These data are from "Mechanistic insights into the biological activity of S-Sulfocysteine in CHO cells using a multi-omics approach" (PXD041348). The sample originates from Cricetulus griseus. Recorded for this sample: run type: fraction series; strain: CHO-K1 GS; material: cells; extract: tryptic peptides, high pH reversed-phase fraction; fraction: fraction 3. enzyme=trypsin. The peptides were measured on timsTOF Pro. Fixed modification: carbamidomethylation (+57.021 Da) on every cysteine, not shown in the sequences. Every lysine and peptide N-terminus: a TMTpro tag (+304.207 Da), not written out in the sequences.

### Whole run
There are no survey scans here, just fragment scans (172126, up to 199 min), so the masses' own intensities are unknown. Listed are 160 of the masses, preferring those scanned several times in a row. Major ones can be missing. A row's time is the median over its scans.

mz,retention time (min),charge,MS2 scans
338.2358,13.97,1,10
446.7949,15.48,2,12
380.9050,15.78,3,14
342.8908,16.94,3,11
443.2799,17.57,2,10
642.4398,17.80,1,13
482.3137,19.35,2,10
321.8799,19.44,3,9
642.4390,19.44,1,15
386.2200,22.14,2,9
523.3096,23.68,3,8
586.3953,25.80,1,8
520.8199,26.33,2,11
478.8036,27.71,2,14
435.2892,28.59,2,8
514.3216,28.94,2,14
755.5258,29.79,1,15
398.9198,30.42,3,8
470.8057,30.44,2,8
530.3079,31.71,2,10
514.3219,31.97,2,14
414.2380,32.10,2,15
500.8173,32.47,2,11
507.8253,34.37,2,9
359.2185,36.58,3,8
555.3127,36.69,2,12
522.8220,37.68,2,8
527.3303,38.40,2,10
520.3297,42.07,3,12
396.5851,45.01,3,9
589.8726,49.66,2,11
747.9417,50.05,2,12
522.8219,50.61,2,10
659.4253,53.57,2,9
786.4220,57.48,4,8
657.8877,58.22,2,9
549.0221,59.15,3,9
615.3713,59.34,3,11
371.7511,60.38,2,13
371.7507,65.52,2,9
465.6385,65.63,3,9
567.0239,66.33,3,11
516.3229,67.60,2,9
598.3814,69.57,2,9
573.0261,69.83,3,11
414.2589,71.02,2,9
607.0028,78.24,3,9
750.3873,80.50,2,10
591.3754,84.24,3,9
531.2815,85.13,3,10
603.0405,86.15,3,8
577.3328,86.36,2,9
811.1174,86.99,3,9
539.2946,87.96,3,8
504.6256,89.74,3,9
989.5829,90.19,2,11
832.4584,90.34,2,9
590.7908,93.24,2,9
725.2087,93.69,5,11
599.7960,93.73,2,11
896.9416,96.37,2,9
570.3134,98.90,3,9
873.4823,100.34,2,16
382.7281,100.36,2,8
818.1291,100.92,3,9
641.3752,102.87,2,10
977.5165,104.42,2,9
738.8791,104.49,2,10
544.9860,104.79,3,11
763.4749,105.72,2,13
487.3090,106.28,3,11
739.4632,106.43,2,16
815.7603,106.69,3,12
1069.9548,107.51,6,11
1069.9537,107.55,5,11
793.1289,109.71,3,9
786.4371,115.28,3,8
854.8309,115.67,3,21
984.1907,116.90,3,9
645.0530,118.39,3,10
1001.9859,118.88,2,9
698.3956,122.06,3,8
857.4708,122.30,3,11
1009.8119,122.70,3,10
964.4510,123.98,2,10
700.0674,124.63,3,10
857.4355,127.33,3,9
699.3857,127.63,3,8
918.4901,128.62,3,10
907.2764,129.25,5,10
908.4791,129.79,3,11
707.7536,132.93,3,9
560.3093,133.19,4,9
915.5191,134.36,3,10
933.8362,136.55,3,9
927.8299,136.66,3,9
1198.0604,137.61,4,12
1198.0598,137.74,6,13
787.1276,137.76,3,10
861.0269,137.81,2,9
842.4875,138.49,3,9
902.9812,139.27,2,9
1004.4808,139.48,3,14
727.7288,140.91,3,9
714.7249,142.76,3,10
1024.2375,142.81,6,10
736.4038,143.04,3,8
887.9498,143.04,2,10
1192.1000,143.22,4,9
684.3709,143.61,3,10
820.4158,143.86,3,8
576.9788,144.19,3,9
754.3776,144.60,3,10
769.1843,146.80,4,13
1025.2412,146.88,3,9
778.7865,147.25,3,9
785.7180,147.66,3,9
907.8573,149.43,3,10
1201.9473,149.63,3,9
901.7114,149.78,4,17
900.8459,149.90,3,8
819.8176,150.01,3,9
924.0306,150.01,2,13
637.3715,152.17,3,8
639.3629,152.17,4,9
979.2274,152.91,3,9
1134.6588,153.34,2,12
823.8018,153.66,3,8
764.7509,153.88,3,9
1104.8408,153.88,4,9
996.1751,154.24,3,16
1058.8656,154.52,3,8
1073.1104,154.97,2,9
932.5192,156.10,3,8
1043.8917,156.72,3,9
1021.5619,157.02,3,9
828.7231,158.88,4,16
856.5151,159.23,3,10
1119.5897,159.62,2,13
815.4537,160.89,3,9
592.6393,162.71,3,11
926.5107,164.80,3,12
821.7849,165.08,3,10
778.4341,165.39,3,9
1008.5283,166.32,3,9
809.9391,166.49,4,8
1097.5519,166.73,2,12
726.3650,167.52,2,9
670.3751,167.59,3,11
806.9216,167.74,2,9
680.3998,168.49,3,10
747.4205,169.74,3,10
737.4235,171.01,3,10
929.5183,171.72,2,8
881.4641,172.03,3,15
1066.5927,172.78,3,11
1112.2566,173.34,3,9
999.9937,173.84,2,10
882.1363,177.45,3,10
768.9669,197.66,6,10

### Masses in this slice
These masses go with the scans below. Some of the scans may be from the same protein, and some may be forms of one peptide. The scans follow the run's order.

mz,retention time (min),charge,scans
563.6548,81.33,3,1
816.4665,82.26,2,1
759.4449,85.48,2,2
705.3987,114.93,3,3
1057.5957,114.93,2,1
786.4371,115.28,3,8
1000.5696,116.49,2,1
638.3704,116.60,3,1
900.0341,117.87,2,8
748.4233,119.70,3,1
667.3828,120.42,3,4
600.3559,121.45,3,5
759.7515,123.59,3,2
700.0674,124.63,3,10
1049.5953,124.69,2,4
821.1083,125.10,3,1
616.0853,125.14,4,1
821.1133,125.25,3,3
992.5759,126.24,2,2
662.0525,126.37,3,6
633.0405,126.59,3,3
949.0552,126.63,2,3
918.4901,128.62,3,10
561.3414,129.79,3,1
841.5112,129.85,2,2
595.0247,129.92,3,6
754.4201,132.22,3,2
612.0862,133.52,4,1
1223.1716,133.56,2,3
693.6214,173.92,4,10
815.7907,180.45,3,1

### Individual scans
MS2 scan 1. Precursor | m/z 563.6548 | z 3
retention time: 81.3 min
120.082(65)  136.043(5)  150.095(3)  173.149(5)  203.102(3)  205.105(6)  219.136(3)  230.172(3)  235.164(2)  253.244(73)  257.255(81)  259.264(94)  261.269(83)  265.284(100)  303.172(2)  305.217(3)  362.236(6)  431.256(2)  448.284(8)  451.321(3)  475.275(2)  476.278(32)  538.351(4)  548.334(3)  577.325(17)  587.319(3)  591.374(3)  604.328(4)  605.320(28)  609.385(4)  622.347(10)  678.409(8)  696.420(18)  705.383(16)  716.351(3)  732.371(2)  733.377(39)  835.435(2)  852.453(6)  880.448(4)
Assignment: GNEQFISASK
Reliability: 0.99
Fragment ions: 120.08: F immonium | 362.24: b1 | 448.28: a2 | 451.32: y1 | 476.28: b2 | 538.35: y2 | 577.33: a3 | 591.37: y3-H2O | 605.32: b3 | 609.39: y3 | 678.41: y4-H2O | 696.42: y4 | 705.38: a4 | 716.35: b4-NH3 | 733.38: b4 | 852.45: a5 | 880.45: b5

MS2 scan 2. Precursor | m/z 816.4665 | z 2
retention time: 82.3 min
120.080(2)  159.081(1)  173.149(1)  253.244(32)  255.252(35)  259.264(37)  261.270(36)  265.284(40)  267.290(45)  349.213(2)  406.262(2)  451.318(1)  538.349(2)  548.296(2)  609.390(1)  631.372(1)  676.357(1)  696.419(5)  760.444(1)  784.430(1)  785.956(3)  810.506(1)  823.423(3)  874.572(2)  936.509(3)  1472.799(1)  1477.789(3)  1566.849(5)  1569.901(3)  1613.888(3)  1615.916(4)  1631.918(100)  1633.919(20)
Compared with scan 1, the neutral mass is about 57.02 Da lighter. The peaks in common include scan 1's y1, y2, y3 and y4. Moved by the same mass: that scan's b3 to 548.30 (b2 here), b4 to 676.36 (b3 here), b5 to 823.42 (b4 here).
Assignment: NEQFISASK
Reliability: 0.90
Fragment ions: 120.08: F immonium | 451.32: y1 | 538.35: y2 | 548.30: b2 | 609.39: y3 | 676.36: b3 | 696.42: y4 | 823.42: b4 | 936.51: b5 | 1631.92: parent

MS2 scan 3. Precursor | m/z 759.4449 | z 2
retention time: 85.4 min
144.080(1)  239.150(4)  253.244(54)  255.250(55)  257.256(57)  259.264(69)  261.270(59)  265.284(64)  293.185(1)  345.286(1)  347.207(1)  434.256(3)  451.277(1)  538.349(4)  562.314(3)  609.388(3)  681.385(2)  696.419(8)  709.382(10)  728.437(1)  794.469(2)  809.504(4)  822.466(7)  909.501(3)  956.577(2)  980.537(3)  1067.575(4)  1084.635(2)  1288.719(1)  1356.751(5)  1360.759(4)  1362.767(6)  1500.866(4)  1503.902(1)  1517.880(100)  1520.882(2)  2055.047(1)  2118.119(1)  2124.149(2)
Against scan 2, this peptide measures about 114.04 Da lighter. Recurring here: that scan's y2, y3 and y4. Shifted by that mass: scan 2's b2 to 434.26 (b1 here), b3 to 562.31 (b2 here), b4 to 709.38 (b3 here), b5 to 822.47 (b4 here).
Assignment: EQFISASK
Reliability: 0.90
Fragment ions: 434.26: b1 | 538.35: y2 | 562.31: b2 | 609.39: y3 | 681.39: a3 | 696.42: y4 | 709.38: b3 | 794.47: a4 | 809.50: y5 | 822.47: b4 | 909.50: b5 | 956.58: y6 | 980.54: b6 | 1067.58: b7 | 1084.64: y7 | 1517.88: parent

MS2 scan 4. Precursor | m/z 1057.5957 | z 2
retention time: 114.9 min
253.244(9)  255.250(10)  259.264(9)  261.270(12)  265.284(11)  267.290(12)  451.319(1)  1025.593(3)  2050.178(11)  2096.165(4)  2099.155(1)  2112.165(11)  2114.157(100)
Assignment: NSNTLNNDIM[Oxidation]LIK
Reliability: 0.60
Next best: something else 0.40
Fragment ions: 451.32: y1 | 1025.59: parent-CH4SO 2+

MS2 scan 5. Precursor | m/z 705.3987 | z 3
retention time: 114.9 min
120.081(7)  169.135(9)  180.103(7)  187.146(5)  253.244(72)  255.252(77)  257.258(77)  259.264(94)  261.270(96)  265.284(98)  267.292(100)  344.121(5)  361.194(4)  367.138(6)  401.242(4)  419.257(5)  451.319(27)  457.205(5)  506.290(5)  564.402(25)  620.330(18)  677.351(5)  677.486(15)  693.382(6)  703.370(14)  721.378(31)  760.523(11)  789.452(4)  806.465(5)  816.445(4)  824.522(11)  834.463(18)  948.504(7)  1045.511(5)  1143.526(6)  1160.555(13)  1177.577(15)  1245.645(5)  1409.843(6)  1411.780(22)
Assignment: NSNTLNNDIM[Oxidation]LIK
Reliability: 0.99
Fragment ions: 344.12: NND internal | 419.26: b1 | 451.32: y1 | 457.21: LNND internal | 506.29: b2 | 564.40: y2 | 620.33: b3 | 677.49: y3 | 693.38: a4 | 703.37: b4-H2O | 721.38: b4 | 760.52: y4-CH4SO | 806.47: a5 | 816.45: b5-H2O | 824.52: y4 | 834.46: b5 | 948.50: b6 | 1160.56: b8-NH3 | 1177.58: b8

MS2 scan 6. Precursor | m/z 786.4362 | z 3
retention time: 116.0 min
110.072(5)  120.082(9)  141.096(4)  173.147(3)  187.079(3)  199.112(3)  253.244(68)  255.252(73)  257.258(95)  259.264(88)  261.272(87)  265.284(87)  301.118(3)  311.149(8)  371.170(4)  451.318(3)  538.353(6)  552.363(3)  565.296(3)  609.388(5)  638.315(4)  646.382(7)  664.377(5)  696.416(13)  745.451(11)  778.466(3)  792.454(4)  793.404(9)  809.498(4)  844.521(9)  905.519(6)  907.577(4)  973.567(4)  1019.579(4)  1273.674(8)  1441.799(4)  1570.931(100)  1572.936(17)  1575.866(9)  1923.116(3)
Compared with scan 1, this peptide measures about 668.34 Da heavier. Recurring here: that scan's y1, y2, y3 and y4. Moved by the same mass: that scan's b3 to 1273.67 (b9 here).
Assignment: NINVVEGNEQFISASK
Reliability: 0.90
Fragment ions: 120.08: F immonium | 451.32: y1 | 538.35: y2 | 609.39: y3 | 646.38: b3 | 696.42: y4 | 745.45: b4 | 809.50: y5 | 844.52: b5 | 973.57: b6 | 1273.67: b9

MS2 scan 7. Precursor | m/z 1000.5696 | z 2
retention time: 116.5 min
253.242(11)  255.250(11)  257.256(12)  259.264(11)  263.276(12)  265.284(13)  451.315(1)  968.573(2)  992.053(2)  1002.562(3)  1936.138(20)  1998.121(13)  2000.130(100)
Assignment: SNTLNNDIM[Oxidation]LIK
Reliability: 0.60
Next best: something else 0.40
Fragment ions: 451.32: y1 | 968.57: parent-CH4SO 2+ | 992.05: parent-NH3 2+ | 2000.13: parent

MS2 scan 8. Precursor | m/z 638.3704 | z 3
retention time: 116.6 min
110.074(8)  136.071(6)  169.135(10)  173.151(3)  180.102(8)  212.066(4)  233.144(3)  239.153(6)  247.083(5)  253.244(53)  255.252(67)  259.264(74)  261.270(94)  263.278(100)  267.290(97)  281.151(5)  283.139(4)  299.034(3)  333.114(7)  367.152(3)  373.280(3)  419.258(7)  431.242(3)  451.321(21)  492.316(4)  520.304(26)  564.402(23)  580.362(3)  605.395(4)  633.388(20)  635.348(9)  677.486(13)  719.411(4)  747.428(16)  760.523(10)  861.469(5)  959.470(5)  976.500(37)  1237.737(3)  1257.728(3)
Relative to scan 5, the neutral mass is about 201.08 Da lighter. The peaks in common include scan 5's b1, y1, y2 and y3. Moved by the same mass: that scan's b4 to 520.30 (b2 here), b5 to 633.39 (b3 here), b6 to 747.43 (b4 here), b8 to 976.50 (b6 here).
Assignment: NTLNNDIM[Oxidation]LIK
Reliability: 0.99
Fragment ions: 419.26: b1 | 451.32: y1 | 520.30: b2 | 564.40: y2 | 605.40: a3 | 633.39: b3 | 677.49: y3 | 747.43: b4 | 760.52: y4-CH4SO | 861.47: b5 | 959.47: b6-NH3 | 976.50: b6

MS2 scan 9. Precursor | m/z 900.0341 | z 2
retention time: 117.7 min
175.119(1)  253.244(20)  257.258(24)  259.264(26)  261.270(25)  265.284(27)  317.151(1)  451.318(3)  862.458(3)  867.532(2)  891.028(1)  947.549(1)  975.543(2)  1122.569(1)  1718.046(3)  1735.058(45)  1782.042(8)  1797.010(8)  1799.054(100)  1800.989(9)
Assignment: TLNNDIM[Oxidation]LIK
Reliability: 0.85
Next best: something else 0.15
Fragment ions: 451.32: y1 | 862.46: b5 | 891.03: parent-H2O 2+ | 947.55: a6 | 975.54: b6 | 1122.57: b7 | 1799.05: parent

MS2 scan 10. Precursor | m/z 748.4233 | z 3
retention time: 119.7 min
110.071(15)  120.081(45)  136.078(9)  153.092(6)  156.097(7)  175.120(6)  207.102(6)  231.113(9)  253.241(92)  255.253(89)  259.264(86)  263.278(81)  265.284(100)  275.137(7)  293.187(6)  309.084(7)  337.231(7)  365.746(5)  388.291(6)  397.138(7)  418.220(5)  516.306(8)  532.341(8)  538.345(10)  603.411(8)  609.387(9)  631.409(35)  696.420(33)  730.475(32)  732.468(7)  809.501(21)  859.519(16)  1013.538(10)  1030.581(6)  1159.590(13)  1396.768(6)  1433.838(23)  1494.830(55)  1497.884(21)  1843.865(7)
Compared with scan 6, this peptide measures about 114.04 Da lighter. Shared peaks include scan 6's y2, y3, y4 and y5. Shifted by that mass: that scan's b3 to 532.34 (b2 here), b4 to 631.41 (b3 here), b5 to 730.48 (b4 here), b6 to 859.52 (b5 here).
Assignment: INVVEGNEQFISASK
Reliability: 0.99
Fragment ions: 120.08: F immonium | 532.34: b2 | 538.35: y2 | 603.41: a3 | 609.39: y3 | 631.41: b3 | 696.42: y4 | 730.48: b4 | 809.50: y5 | 859.52: b5 | 1030.58: b7

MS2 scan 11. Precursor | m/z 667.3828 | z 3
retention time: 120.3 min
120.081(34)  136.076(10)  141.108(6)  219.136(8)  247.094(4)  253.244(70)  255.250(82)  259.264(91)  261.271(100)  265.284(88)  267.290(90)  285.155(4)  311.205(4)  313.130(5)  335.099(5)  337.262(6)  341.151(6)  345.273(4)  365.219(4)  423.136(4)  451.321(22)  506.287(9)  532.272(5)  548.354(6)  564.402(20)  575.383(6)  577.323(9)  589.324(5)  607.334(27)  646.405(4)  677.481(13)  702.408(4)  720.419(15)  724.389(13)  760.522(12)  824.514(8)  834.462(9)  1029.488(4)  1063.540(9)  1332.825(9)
Against scan 8, this peptide measures about 87.04 Da heavier. Recurring here: scan 8's y1, y2 and y3. Moved by the same mass: that scan's b1 to 506.29 (b2 here), b2 to 607.33 (b3 here), b3 to 720.42 (b4 here), b4 to 834.46 (b5 here), b6 to 1063.54 (b7 here).
Assignment: SNTLNNDIM[Oxidation]LIK
Reliability: 0.99
Fragment ions: 451.32: y1 | 506.29: b2 | 564.40: y2 | 589.32: b3-H2O | 607.33: b3 | 677.48: y3 | 702.41: b4-H2O | 720.42: b4 | 760.52: y4-CH4SO | 824.51: y4 | 834.46: b5 | 1063.54: b7

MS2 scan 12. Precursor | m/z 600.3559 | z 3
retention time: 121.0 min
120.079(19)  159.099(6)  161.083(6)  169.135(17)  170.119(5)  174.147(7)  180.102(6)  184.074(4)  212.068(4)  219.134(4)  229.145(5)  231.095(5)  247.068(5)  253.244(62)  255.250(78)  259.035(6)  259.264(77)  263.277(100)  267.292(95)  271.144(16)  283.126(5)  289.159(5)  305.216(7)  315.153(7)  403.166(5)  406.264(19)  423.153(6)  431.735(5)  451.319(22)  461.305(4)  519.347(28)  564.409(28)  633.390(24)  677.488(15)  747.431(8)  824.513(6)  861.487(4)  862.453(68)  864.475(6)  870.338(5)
Relative to scan 8, the neutral mass is about 114.04 Da lighter. Shared peaks include that scan's y1, y2 and y3. Shifted by that mass: that scan's b2 to 406.26 (b1 here), b3 to 519.35 (b2 here), b4 to 633.39 (b3 here), b5 to 747.43 (b4 here), b6 to 862.45 (b5 here).
Assignment: TLNNDIM[Oxidation]LIK
Reliability: 0.99
Fragment ions: 305.22: intact tag | 406.26: b1 | 451.32: y1 | 519.35: b2 | 564.41: y2 | 633.39: b3 | 677.49: y3 | 747.43: b4 | 824.51: y4 | 862.45: b5

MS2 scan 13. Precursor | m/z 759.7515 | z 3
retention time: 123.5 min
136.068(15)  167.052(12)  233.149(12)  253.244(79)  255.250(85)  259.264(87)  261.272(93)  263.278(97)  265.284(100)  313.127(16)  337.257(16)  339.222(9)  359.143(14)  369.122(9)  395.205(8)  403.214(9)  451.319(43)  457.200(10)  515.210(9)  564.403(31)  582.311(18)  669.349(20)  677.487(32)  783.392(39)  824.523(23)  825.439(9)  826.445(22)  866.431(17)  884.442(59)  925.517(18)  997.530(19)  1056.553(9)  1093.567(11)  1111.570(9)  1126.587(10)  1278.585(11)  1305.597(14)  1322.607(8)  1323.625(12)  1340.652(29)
Against scan 5, the neutral mass is about 163.06 Da heavier. Shared peaks include scan 5's y1, y2, y3 and y4. Moved by the same mass: that scan's b2 to 669.35 (b3 here), b3 to 783.39 (b4 here), b4 to 884.44 (b5 here), b5 to 997.53 (b6 here), b6 to 1111.57 (b7 here).
Assignment: YNSNTLNNDIM[Oxidation]LIK
Reliability: 0.99
Fragment ions: 451.32: y1 | 457.20: LNND internal | 564.40: y2 | 669.35: b3 | 677.49: y3 | 783.39: b4 | 824.52: y4 | 866.43: b5-H2O | 884.44: b5 | 997.53: b6 | 1093.57: b7-H2O | 1111.57: b7

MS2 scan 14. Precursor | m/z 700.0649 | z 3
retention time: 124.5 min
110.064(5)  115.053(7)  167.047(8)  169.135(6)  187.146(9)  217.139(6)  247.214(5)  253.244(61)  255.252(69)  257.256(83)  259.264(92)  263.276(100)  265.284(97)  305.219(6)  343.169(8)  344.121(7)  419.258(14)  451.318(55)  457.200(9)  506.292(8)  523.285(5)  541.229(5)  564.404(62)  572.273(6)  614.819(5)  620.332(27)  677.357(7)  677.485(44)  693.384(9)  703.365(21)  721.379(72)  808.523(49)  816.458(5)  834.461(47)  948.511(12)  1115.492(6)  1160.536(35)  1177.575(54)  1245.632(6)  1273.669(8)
Relative to scan 5, this peptide measures about 16.00 Da lighter. Recurring here: that scan's b3, b4, b5, b6, b8, y1, y2 and y3. Moved by the same mass: that scan's y4 to 808.52.
Assignment: NSNTLNNDIMLIK
Reliability: 0.99
Fragment ions: 344.12: NND internal | 419.26: b1 | 451.32: y1 | 457.20: LNND internal | 506.29: b2 | 564.40: y2 | 620.33: b3 | 677.49: y3 | 693.38: a4 | 703.37: b4-H2O | 721.38: b4 | 808.52: y4 | 816.46: b5-H2O | 834.46: b5 | 948.51: b6 | 1160.54: b8-NH3 | 1177.58: b8

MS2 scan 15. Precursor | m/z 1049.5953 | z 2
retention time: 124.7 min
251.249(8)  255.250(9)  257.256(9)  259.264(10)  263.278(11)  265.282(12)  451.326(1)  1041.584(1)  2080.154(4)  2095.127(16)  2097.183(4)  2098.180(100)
Assignment: NSNTLNNDIMLIK
Reliability: 0.60
Next best: something else 0.40
Fragment ions: 451.33: y1 | 2098.18: parent

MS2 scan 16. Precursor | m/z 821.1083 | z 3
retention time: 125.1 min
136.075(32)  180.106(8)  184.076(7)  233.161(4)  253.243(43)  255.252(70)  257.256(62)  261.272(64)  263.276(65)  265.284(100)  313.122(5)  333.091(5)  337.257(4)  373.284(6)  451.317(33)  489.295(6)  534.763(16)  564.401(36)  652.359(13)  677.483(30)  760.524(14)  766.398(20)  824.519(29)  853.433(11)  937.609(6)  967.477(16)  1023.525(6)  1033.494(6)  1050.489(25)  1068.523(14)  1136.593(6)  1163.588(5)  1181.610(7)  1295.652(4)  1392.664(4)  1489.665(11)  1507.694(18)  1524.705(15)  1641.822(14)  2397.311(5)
Compared with scan 13, the neutral mass is about 184.07 Da heavier. Recurring here: that scan's y1, y2, y3 and y4. Moved by the same mass: that scan's b3 to 853.43 (b5 here), b4 to 967.48 (b6 here), b5 to 1068.52 (b7 here), b6 to 1181.61 (b8 here), b7 to 1295.65 (b9 here).
Assignment: PSYNSNTLNNDIM[Oxidation]LIK
Reliability: 0.99
Fragment ions: 136.08: Y immonium | 451.32: y1 | 489.30: b2 | 564.40: y2 | 652.36: b3 | 677.48: y3 | 760.52: y4-CH4SO | 766.40: b4 | 824.52: y4 | 853.43: b5 | 937.61: y5 | 967.48: b6 | 1068.52: b7 | 1163.59: b8-H2O | 1181.61: b8 | 1295.65: b9 | 1392.66: b10-NH3 | 1507.69: b11-NH3 | 1524.71: b11

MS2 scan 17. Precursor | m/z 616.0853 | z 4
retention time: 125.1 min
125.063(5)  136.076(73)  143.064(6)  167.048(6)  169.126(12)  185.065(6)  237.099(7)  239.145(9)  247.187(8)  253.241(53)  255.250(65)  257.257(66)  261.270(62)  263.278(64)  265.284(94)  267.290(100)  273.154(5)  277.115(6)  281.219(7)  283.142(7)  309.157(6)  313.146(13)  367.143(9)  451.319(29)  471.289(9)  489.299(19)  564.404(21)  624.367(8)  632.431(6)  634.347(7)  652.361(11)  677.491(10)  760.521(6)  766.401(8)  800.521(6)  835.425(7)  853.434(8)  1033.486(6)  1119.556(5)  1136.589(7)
The same neutral mass as scan 16, in a different charge state and at about the same time. The peaks in common include that scan's b2, b3, b4, b5, y1, y2 and y3.
Assignment: PSYNSNTLNNDIM[Oxidation]LIK
Reliability: 0.90
Fragment ions: 136.08: Y immonium | 451.32: y1 | 471.29: b2-H2O | 489.30: b2 | 564.40: y2 | 624.37: a3 | 634.35: b3-H2O | 652.36: b3 | 677.49: y3 | 760.52: y4-CH4SO | 766.40: b4 | 835.43: b5-H2O | 853.43: b5

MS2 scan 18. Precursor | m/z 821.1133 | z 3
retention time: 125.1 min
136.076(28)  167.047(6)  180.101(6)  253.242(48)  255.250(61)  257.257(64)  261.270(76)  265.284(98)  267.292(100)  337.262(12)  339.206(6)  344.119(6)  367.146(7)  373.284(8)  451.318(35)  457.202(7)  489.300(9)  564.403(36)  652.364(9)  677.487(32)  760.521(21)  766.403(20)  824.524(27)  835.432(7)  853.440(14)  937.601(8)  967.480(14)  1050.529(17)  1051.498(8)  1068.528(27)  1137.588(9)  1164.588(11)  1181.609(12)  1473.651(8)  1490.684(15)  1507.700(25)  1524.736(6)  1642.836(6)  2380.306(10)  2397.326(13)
The same neutral mass as scan 17, in a different charge state and at about the same time. The peaks in common include scan 17's b2, b3, b4, b5, y1, y2 and y3.
Assignment: PSYNSNTLNNDIM[Oxidation]LIK
Reliability: 0.99
Fragment ions: 136.08: Y immonium | 344.12: NND internal | 451.32: y1 | 457.20: LNND internal | 489.30: b2 | 564.40: y2 | 652.36: b3 | 677.49: y3 | 760.52: y4-CH4SO | 766.40: b4 | 824.52: y4 | 835.43: b5-H2O | 853.44: b5 | 937.60: y5 | 967.48: b6 | 1050.53: b7-H2O | 1051.50: b7-NH3 | 1068.53: b7 | 1164.59: b8-NH3 | 1181.61: b8 | 1507.70: b11-NH3 | 1524.74: b11

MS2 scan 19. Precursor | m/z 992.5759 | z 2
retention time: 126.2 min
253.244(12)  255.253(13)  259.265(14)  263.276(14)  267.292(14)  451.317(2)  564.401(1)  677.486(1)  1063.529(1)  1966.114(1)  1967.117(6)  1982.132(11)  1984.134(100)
Against scan 11, the neutral mass is about 15.99 Da lighter. Recurring here: scan 11's b7, y1, y2 and y3.
Assignment: SNTLNNDIMLIK
Reliability: 0.90
Fragment ions: 451.32: y1 | 564.40: y2 | 677.49: y3 | 1063.53: b7 | 1984.13: parent

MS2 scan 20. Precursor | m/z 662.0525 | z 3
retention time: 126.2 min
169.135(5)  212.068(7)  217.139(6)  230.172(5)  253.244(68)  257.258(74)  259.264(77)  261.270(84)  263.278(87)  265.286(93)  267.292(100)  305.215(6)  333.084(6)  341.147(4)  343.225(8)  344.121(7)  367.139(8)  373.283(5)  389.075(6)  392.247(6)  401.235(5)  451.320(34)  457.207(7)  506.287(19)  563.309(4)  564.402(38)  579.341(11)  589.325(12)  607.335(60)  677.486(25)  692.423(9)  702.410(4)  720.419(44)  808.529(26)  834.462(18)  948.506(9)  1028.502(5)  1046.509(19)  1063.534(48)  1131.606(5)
The same neutral mass as scan 19, in a different charge state and at about the same time. Recurring here: scan 19's b7, y1, y2 and y3.
Assignment: SNTLNNDIMLIK
Reliability: 0.99
Fragment ions: 305.22: intact tag | 344.12: NND internal | 392.25: b1 | 451.32: y1 | 506.29: b2 | 564.40: y2 | 579.34: a3 | 589.33: b3-H2O | 607.34: b3 | 677.49: y3 | 692.42: a4 | 702.41: b4-H2O | 720.42: b4 | 808.53: y4 | 834.46: b5 | 948.51: b6 | 1046.51: b7-NH3 | 1063.53: b7

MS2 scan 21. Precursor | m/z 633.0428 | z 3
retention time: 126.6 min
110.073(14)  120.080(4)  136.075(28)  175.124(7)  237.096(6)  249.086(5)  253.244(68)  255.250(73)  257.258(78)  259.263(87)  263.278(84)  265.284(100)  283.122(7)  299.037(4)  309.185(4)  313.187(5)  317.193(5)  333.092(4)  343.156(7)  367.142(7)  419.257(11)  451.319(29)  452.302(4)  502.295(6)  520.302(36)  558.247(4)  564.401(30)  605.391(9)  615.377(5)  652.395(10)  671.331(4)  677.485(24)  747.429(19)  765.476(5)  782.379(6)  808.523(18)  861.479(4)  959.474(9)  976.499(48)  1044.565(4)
Compared with scan 8, this peptide measures about 15.98 Da lighter. The peaks in common include scan 8's b1, b2, b4, b5, b6, y1, y2 and y3.
Assignment: NTLNNDIMLIK
Reliability: 0.99
Fragment ions: 419.26: b1 | 451.32: y1 | 502.30: b2-H2O | 520.30: b2 | 564.40: y2 | 605.39: a3 | 615.38: b3-H2O | 677.49: y3 | 747.43: b4 | 808.52: y4 | 861.48: b5 | 959.47: b6-NH3 | 976.50: b6

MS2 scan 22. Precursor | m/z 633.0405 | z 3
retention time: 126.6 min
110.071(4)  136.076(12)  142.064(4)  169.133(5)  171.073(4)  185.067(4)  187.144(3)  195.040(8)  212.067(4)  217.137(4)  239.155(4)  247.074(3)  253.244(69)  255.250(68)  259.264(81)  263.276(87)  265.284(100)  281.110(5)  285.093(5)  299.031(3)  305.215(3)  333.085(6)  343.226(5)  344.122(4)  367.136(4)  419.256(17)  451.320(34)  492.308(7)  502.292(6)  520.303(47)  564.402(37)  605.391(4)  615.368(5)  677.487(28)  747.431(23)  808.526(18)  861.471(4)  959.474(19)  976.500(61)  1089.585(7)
The same precursor as scan 21 and at about the same time. Recurring here: that scan's b2, b4, b5, b6, y1, y2, y3 and y4.
Assignment: NTLNNDIMLIK
Reliability: 0.99
Fragment ions: 305.22: intact tag | 344.12: NND internal | 419.26: b1 | 451.32: y1 | 492.31: a2 | 502.29: b2-H2O | 520.30: b2 | 564.40: y2 | 605.39: a3 | 677.49: y3 | 747.43: b4 | 808.53: y4 | 861.47: b5 | 959.47: b6-NH3 | 976.50: b6 | 1089.59: b7

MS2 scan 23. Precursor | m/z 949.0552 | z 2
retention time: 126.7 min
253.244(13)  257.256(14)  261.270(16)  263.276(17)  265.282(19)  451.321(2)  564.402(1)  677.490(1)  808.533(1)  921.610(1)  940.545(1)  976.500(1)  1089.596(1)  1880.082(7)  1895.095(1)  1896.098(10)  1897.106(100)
The same neutral mass as scan 22, in a different charge state and at about the same time. Shared peaks include scan 22's b6, b7, y1, y2, y3 and y4.
Assignment: NTLNNDIMLIK
Reliability: 0.90
Fragment ions: 451.32: y1 | 564.40: y2 | 677.49: y3 | 808.53: y4 | 921.61: y5 | 940.55: parent-NH3 2+ | 976.50: b6 | 1089.60: b7 | 1897.11: parent

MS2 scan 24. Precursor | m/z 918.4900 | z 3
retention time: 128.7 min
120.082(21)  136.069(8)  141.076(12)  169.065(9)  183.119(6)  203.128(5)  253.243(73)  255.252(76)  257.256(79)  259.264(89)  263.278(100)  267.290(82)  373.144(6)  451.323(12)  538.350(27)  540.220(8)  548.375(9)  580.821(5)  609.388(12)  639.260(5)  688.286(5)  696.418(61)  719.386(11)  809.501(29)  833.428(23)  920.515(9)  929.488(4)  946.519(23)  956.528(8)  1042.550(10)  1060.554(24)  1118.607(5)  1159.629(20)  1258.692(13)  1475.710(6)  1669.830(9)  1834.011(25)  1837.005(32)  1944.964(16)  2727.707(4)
Assignment: LGEDNINVVE[Dehydrated]GNEQFISASK
Reliability: 0.45
Next best: LGEDNINVVEGNE[Dehydrated]QFISASK 0.40; something else 0.15
Fragment ions (top candidate): 120.08: F immonium | 451.32: y1 | 538.35: y2 | 609.39: y3 | 696.42: y4 | 719.39: b4 | 809.50: y5 | 833.43: b5 | 929.49: b6-NH3 | 946.52: b6 | 1042.55: b7-H2O | 1060.55: b7 | 1159.63: b8 | 1258.69: b9 | 1669.83: b13 | 1944.96: b15

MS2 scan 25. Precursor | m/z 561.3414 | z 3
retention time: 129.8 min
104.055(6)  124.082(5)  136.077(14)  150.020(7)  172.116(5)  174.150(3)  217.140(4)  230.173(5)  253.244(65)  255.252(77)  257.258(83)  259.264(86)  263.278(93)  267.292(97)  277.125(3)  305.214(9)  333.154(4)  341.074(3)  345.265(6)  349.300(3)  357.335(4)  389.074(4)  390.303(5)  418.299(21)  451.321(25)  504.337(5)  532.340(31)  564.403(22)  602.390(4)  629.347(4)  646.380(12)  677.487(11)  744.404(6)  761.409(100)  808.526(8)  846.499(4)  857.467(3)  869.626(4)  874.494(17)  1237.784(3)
Compared with scan 23, this peptide measures about 215.09 Da lighter. The peaks in common include scan 23's y1, y2, y3 and y4. Moved by the same mass: that scan's b6 to 761.41 (b4 here), b7 to 874.49 (b5 here).
Assignment: LNNDIMLIK
Reliability: 0.99
Fragment ions: 305.21: intact tag | 390.30: a1 | 418.30: b1 | 451.32: y1 | 532.34: b2 | 564.40: y2 | 646.38: b3 | 677.49: y3 | 761.41: b4 | 808.53: y4 | 846.50: a5 | 857.47: b5-NH3 | 874.49: b5

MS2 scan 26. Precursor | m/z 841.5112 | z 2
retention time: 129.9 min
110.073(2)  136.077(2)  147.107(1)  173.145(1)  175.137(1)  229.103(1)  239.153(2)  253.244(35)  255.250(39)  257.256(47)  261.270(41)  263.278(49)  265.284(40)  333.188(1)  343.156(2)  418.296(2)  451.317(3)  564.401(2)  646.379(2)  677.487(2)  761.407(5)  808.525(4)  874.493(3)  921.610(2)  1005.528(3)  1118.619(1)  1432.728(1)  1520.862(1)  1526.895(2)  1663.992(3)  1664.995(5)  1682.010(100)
Same neutral mass as scan 25, at another charge and at about the same time. Shared peaks include scan 25's b1, b3, b4, b5, y1, y2, y3 and y4.
Assignment: LNNDIMLIK
Reliability: 0.90
Fragment ions: 418.30: b1 | 451.32: y1 | 564.40: y2 | 646.38: b3 | 677.49: y3 | 761.41: b4 | 808.53: y4 | 874.49: b5 | 921.61: y5 | 1005.53: b6 | 1118.62: b7 | 1682.01: parent

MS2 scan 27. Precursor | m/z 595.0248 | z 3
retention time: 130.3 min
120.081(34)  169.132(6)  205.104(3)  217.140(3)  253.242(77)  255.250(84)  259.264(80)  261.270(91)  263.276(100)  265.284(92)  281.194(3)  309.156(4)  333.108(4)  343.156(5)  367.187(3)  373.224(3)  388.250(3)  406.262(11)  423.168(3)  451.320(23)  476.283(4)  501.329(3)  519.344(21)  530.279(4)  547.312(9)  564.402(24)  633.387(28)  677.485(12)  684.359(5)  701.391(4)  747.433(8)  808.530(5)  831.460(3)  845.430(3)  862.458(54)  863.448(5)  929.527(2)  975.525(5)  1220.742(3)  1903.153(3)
Compared with scan 12, the neutral mass is about 15.99 Da lighter. Recurring here: that scan's b1, b2, b3, b4, b5, y1, y2 and y3. Moved by the same mass: scan 12's y4 to 808.53.
Assignment: TLNNDIMLIK
Reliability: 0.99
Fragment ions: 406.26: b1 | 451.32: y1 | 501.33: b2-H2O | 519.34: b2 | 564.40: y2 | 633.39: b3 | 677.49: y3 | 747.43: b4 | 808.53: y4 | 845.43: b5-NH3 | 862.46: b5

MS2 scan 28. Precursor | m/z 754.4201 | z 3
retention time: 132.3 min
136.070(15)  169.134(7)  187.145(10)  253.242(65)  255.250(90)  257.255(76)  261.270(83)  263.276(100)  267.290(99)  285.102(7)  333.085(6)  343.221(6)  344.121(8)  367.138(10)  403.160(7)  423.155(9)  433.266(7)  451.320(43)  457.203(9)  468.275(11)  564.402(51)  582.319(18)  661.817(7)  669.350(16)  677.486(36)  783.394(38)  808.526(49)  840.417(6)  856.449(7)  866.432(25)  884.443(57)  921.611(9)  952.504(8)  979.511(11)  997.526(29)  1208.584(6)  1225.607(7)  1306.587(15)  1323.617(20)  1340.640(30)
Compared with scan 13, this peptide measures about 15.99 Da lighter. The peaks in common include that scan's b3, b4, b5, b6, y1, y2 and y3. Moved by the same mass: that scan's y4 to 808.53.
Assignment: YNSNTLNNDIMLIK
Reliability: 0.99
Fragment ions: 344.12: NND internal | 451.32: y1 | 457.20: LNND internal | 468.28: b1 | 564.40: y2 | 582.32: b2 | 669.35: b3 | 677.49: y3 | 783.39: b4 | 808.53: y4 | 856.45: a5 | 866.43: b5-H2O | 884.44: b5 | 921.61: y5 | 979.51: b6-H2O | 997.53: b6 | 1208.58: b8-NH3 | 1225.61: b8 | 1323.62: b9-NH3 | 1340.64: b9

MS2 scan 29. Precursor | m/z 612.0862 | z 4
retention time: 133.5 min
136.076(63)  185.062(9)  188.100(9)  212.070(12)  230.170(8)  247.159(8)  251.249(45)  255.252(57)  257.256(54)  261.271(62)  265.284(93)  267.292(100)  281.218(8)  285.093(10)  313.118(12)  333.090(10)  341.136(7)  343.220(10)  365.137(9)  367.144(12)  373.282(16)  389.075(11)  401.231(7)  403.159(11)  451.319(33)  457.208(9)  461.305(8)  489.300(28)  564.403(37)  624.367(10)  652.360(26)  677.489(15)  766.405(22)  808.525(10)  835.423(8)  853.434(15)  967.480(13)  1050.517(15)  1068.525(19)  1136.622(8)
Compared with scan 16, the neutral mass is about 15.99 Da lighter. Shared peaks include that scan's b3, b4, b5, b6, b7, y1, y2 and y3. Shifted by that mass: scan 16's y4 to 808.53.
Assignment: PSYNSNTLNNDIMLIK
Reliability: 0.99
Fragment ions: 136.08: Y immonium | 451.32: y1 | 461.31: y5 2+ | 489.30: b2 | 564.40: y2 | 624.37: a3 | 652.36: b3 | 677.49: y3 | 766.41: b4 | 808.53: y4 | 835.42: b5-H2O | 853.43: b5 | 967.48: b6 | 1050.52: b7-H2O | 1068.53: b7

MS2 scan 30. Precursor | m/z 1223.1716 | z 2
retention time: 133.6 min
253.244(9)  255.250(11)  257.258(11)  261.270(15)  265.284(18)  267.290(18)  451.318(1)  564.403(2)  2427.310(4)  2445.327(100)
Assignment: PSYNSNTLNNDIMLIK
Reliability: 0.60
Next best: something else 0.40
Fragment ions: 451.32: y1 | 564.40: y2 | 2445.33: parent

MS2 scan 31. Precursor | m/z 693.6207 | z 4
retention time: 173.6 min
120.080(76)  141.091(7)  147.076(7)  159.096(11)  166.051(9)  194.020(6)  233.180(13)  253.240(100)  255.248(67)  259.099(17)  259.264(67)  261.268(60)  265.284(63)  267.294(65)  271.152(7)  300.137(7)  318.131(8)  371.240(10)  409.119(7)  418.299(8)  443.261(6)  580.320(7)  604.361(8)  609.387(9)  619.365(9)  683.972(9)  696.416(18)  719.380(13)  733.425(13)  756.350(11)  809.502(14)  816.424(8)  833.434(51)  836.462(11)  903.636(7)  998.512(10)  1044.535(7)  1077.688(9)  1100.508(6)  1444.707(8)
Relative to scan 6, this peptide measures about 414.17 Da heavier. Shared peaks include scan 6's y3, y4 and y5.
Assignment: LGEDNINVVEGNEQFISASK
Reliability: 0.90
Fragment ions: 120.08: F immonium | 418.30: b1 | 604.36: b3 | 609.39: y3 | 696.42: y4 | 719.38: b4 | 809.50: y5 | 833.43: b5

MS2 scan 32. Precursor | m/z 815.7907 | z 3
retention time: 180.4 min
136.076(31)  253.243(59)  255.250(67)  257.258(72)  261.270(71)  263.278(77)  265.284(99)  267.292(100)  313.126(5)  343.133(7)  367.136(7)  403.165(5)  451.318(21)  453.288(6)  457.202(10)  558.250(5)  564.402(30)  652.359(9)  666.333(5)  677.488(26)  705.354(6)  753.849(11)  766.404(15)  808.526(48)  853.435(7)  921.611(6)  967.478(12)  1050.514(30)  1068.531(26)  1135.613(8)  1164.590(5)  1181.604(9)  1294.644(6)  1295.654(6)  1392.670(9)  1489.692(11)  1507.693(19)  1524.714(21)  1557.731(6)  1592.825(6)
The same neutral mass as scan 29, at another charge, but 47 min later. Recurring here: scan 29's b4, b5, b6, b7, y1, y2, y3 and y4.
Assignment: PSYNSNTLNNDIMLIK
Reliability: 0.90
Fragment ions: 136.08: Y immonium | 451.32: y1 | 457.20: LNND internal | 564.40: y2 | 652.36: b3 | 677.49: y3 | 766.40: b4 | 808.53: y4 | 853.44: b5 | 921.61: y5 | 967.48: b6 | 1050.51: b7-H2O | 1068.53: b7 | 1164.59: b8-NH3 | 1181.60: b8 | 1295.65: b9 | 1392.67: b10-NH3 | 1507.69: b11-NH3 | 1524.71: b11

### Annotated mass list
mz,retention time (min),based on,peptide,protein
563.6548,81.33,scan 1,GNEQFISASK,"PRSS1 of Bos taurus, a contaminant"
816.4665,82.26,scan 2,NEQFISASK,"PRSS1 of Bos taurus, a contaminant"
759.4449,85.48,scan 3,EQFISASK,"PRSS1 of Bos taurus, a contaminant"
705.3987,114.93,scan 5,NSNTLNNDIM[Oxidation]LIK,"PRSS1 of Bos taurus, a contaminant"
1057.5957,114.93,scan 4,NSNTLNNDIM[Oxidation]LIK (uncertain),"PRSS1 of Bos taurus, a contaminant, if the peptide is right"
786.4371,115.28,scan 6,NINVVEGNEQFISASK,"PRSS1 of Bos taurus, a contaminant"
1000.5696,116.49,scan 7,SNTLNNDIM[Oxidation]LIK (uncertain),"PRSS1 of Bos taurus, a contaminant, if the peptide is right"
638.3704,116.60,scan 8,NTLNNDIM[Oxidation]LIK,"PRSS1 of Bos taurus, a contaminant"
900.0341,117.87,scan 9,TLNNDIM[Oxidation]LIK,"PRSS1 of Bos taurus, a contaminant"
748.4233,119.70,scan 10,INVVEGNEQFISASK,"PRSS1 of Bos taurus, a contaminant"
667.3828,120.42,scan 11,SNTLNNDIM[Oxidation]LIK,"PRSS1 of Bos taurus, a contaminant"
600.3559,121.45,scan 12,TLNNDIM[Oxidation]LIK,"PRSS1 of Bos taurus, a contaminant"
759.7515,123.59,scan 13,YNSNTLNNDIM[Oxidation]LIK,"PRSS1 of Bos taurus, a contaminant"
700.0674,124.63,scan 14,NSNTLNNDIMLIK,"PRSS1 of Bos taurus, a contaminant"
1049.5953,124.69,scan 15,NSNTLNNDIMLIK (uncertain),"PRSS1 of Bos taurus, a contaminant, if the peptide is right"
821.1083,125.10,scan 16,PSYNSNTLNNDIM[Oxidation]LIK,"PRSS1 of Bos taurus, a contaminant"
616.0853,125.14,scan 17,PSYNSNTLNNDIM[Oxidation]LIK,"PRSS1 of Bos taurus, a contaminant"
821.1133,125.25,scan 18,PSYNSNTLNNDIM[Oxidation]LIK,"PRSS1 of Bos taurus, a contaminant"
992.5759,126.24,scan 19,SNTLNNDIMLIK,"PRSS1 of Bos taurus, a contaminant"
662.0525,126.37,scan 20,SNTLNNDIMLIK,"PRSS1 of Bos taurus, a contaminant"
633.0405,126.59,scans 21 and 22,NTLNNDIMLIK,"PRSS1 of Bos taurus, a contaminant"
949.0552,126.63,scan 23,NTLNNDIMLIK,"PRSS1 of Bos taurus, a contaminant"
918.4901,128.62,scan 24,LGEDNINVVE[Dehydrated]GNEQFISASK (site uncertain),"PRSS1 of Bos taurus, a contaminant"
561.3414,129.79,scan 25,LNNDIMLIK,"PRSS1 of Bos taurus, a contaminant"
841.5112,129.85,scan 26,LNNDIMLIK,"PRSS1 of Bos taurus, a contaminant"
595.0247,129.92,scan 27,TLNNDIMLIK,"PRSS1 of Bos taurus, a contaminant"
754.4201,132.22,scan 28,YNSNTLNNDIMLIK,"PRSS1 of Bos taurus, a contaminant"
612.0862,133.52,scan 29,PSYNSNTLNNDIMLIK,"PRSS1 of Bos taurus, a contaminant"
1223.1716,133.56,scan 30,PSYNSNTLNNDIMLIK (uncertain),"PRSS1 of Bos taurus, a contaminant, if the peptide is right"
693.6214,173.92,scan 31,LGEDNINVVEGNEQFISASK,"PRSS1 of Bos taurus, a contaminant"
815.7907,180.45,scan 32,PSYNSNTLNNDIMLIK,"PRSS1 of Bos taurus, a contaminant"

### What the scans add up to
- Scans 1, 2, 3, 5, 6, 8, 9, 10, 11, 12, 13, 14, 16, 17, 18, 19, 20, 21, 22, 23, 24, 25, 26, 27, 28, 29, 31 and 32: 13 peptides of Serine protease 1 (PRSS1, P00760, Bos taurus), a common contaminant. These scans cover residues 73-92 and 97-112 of its 246 residues. Scans 4, 7, 15 and 30 may belong here too.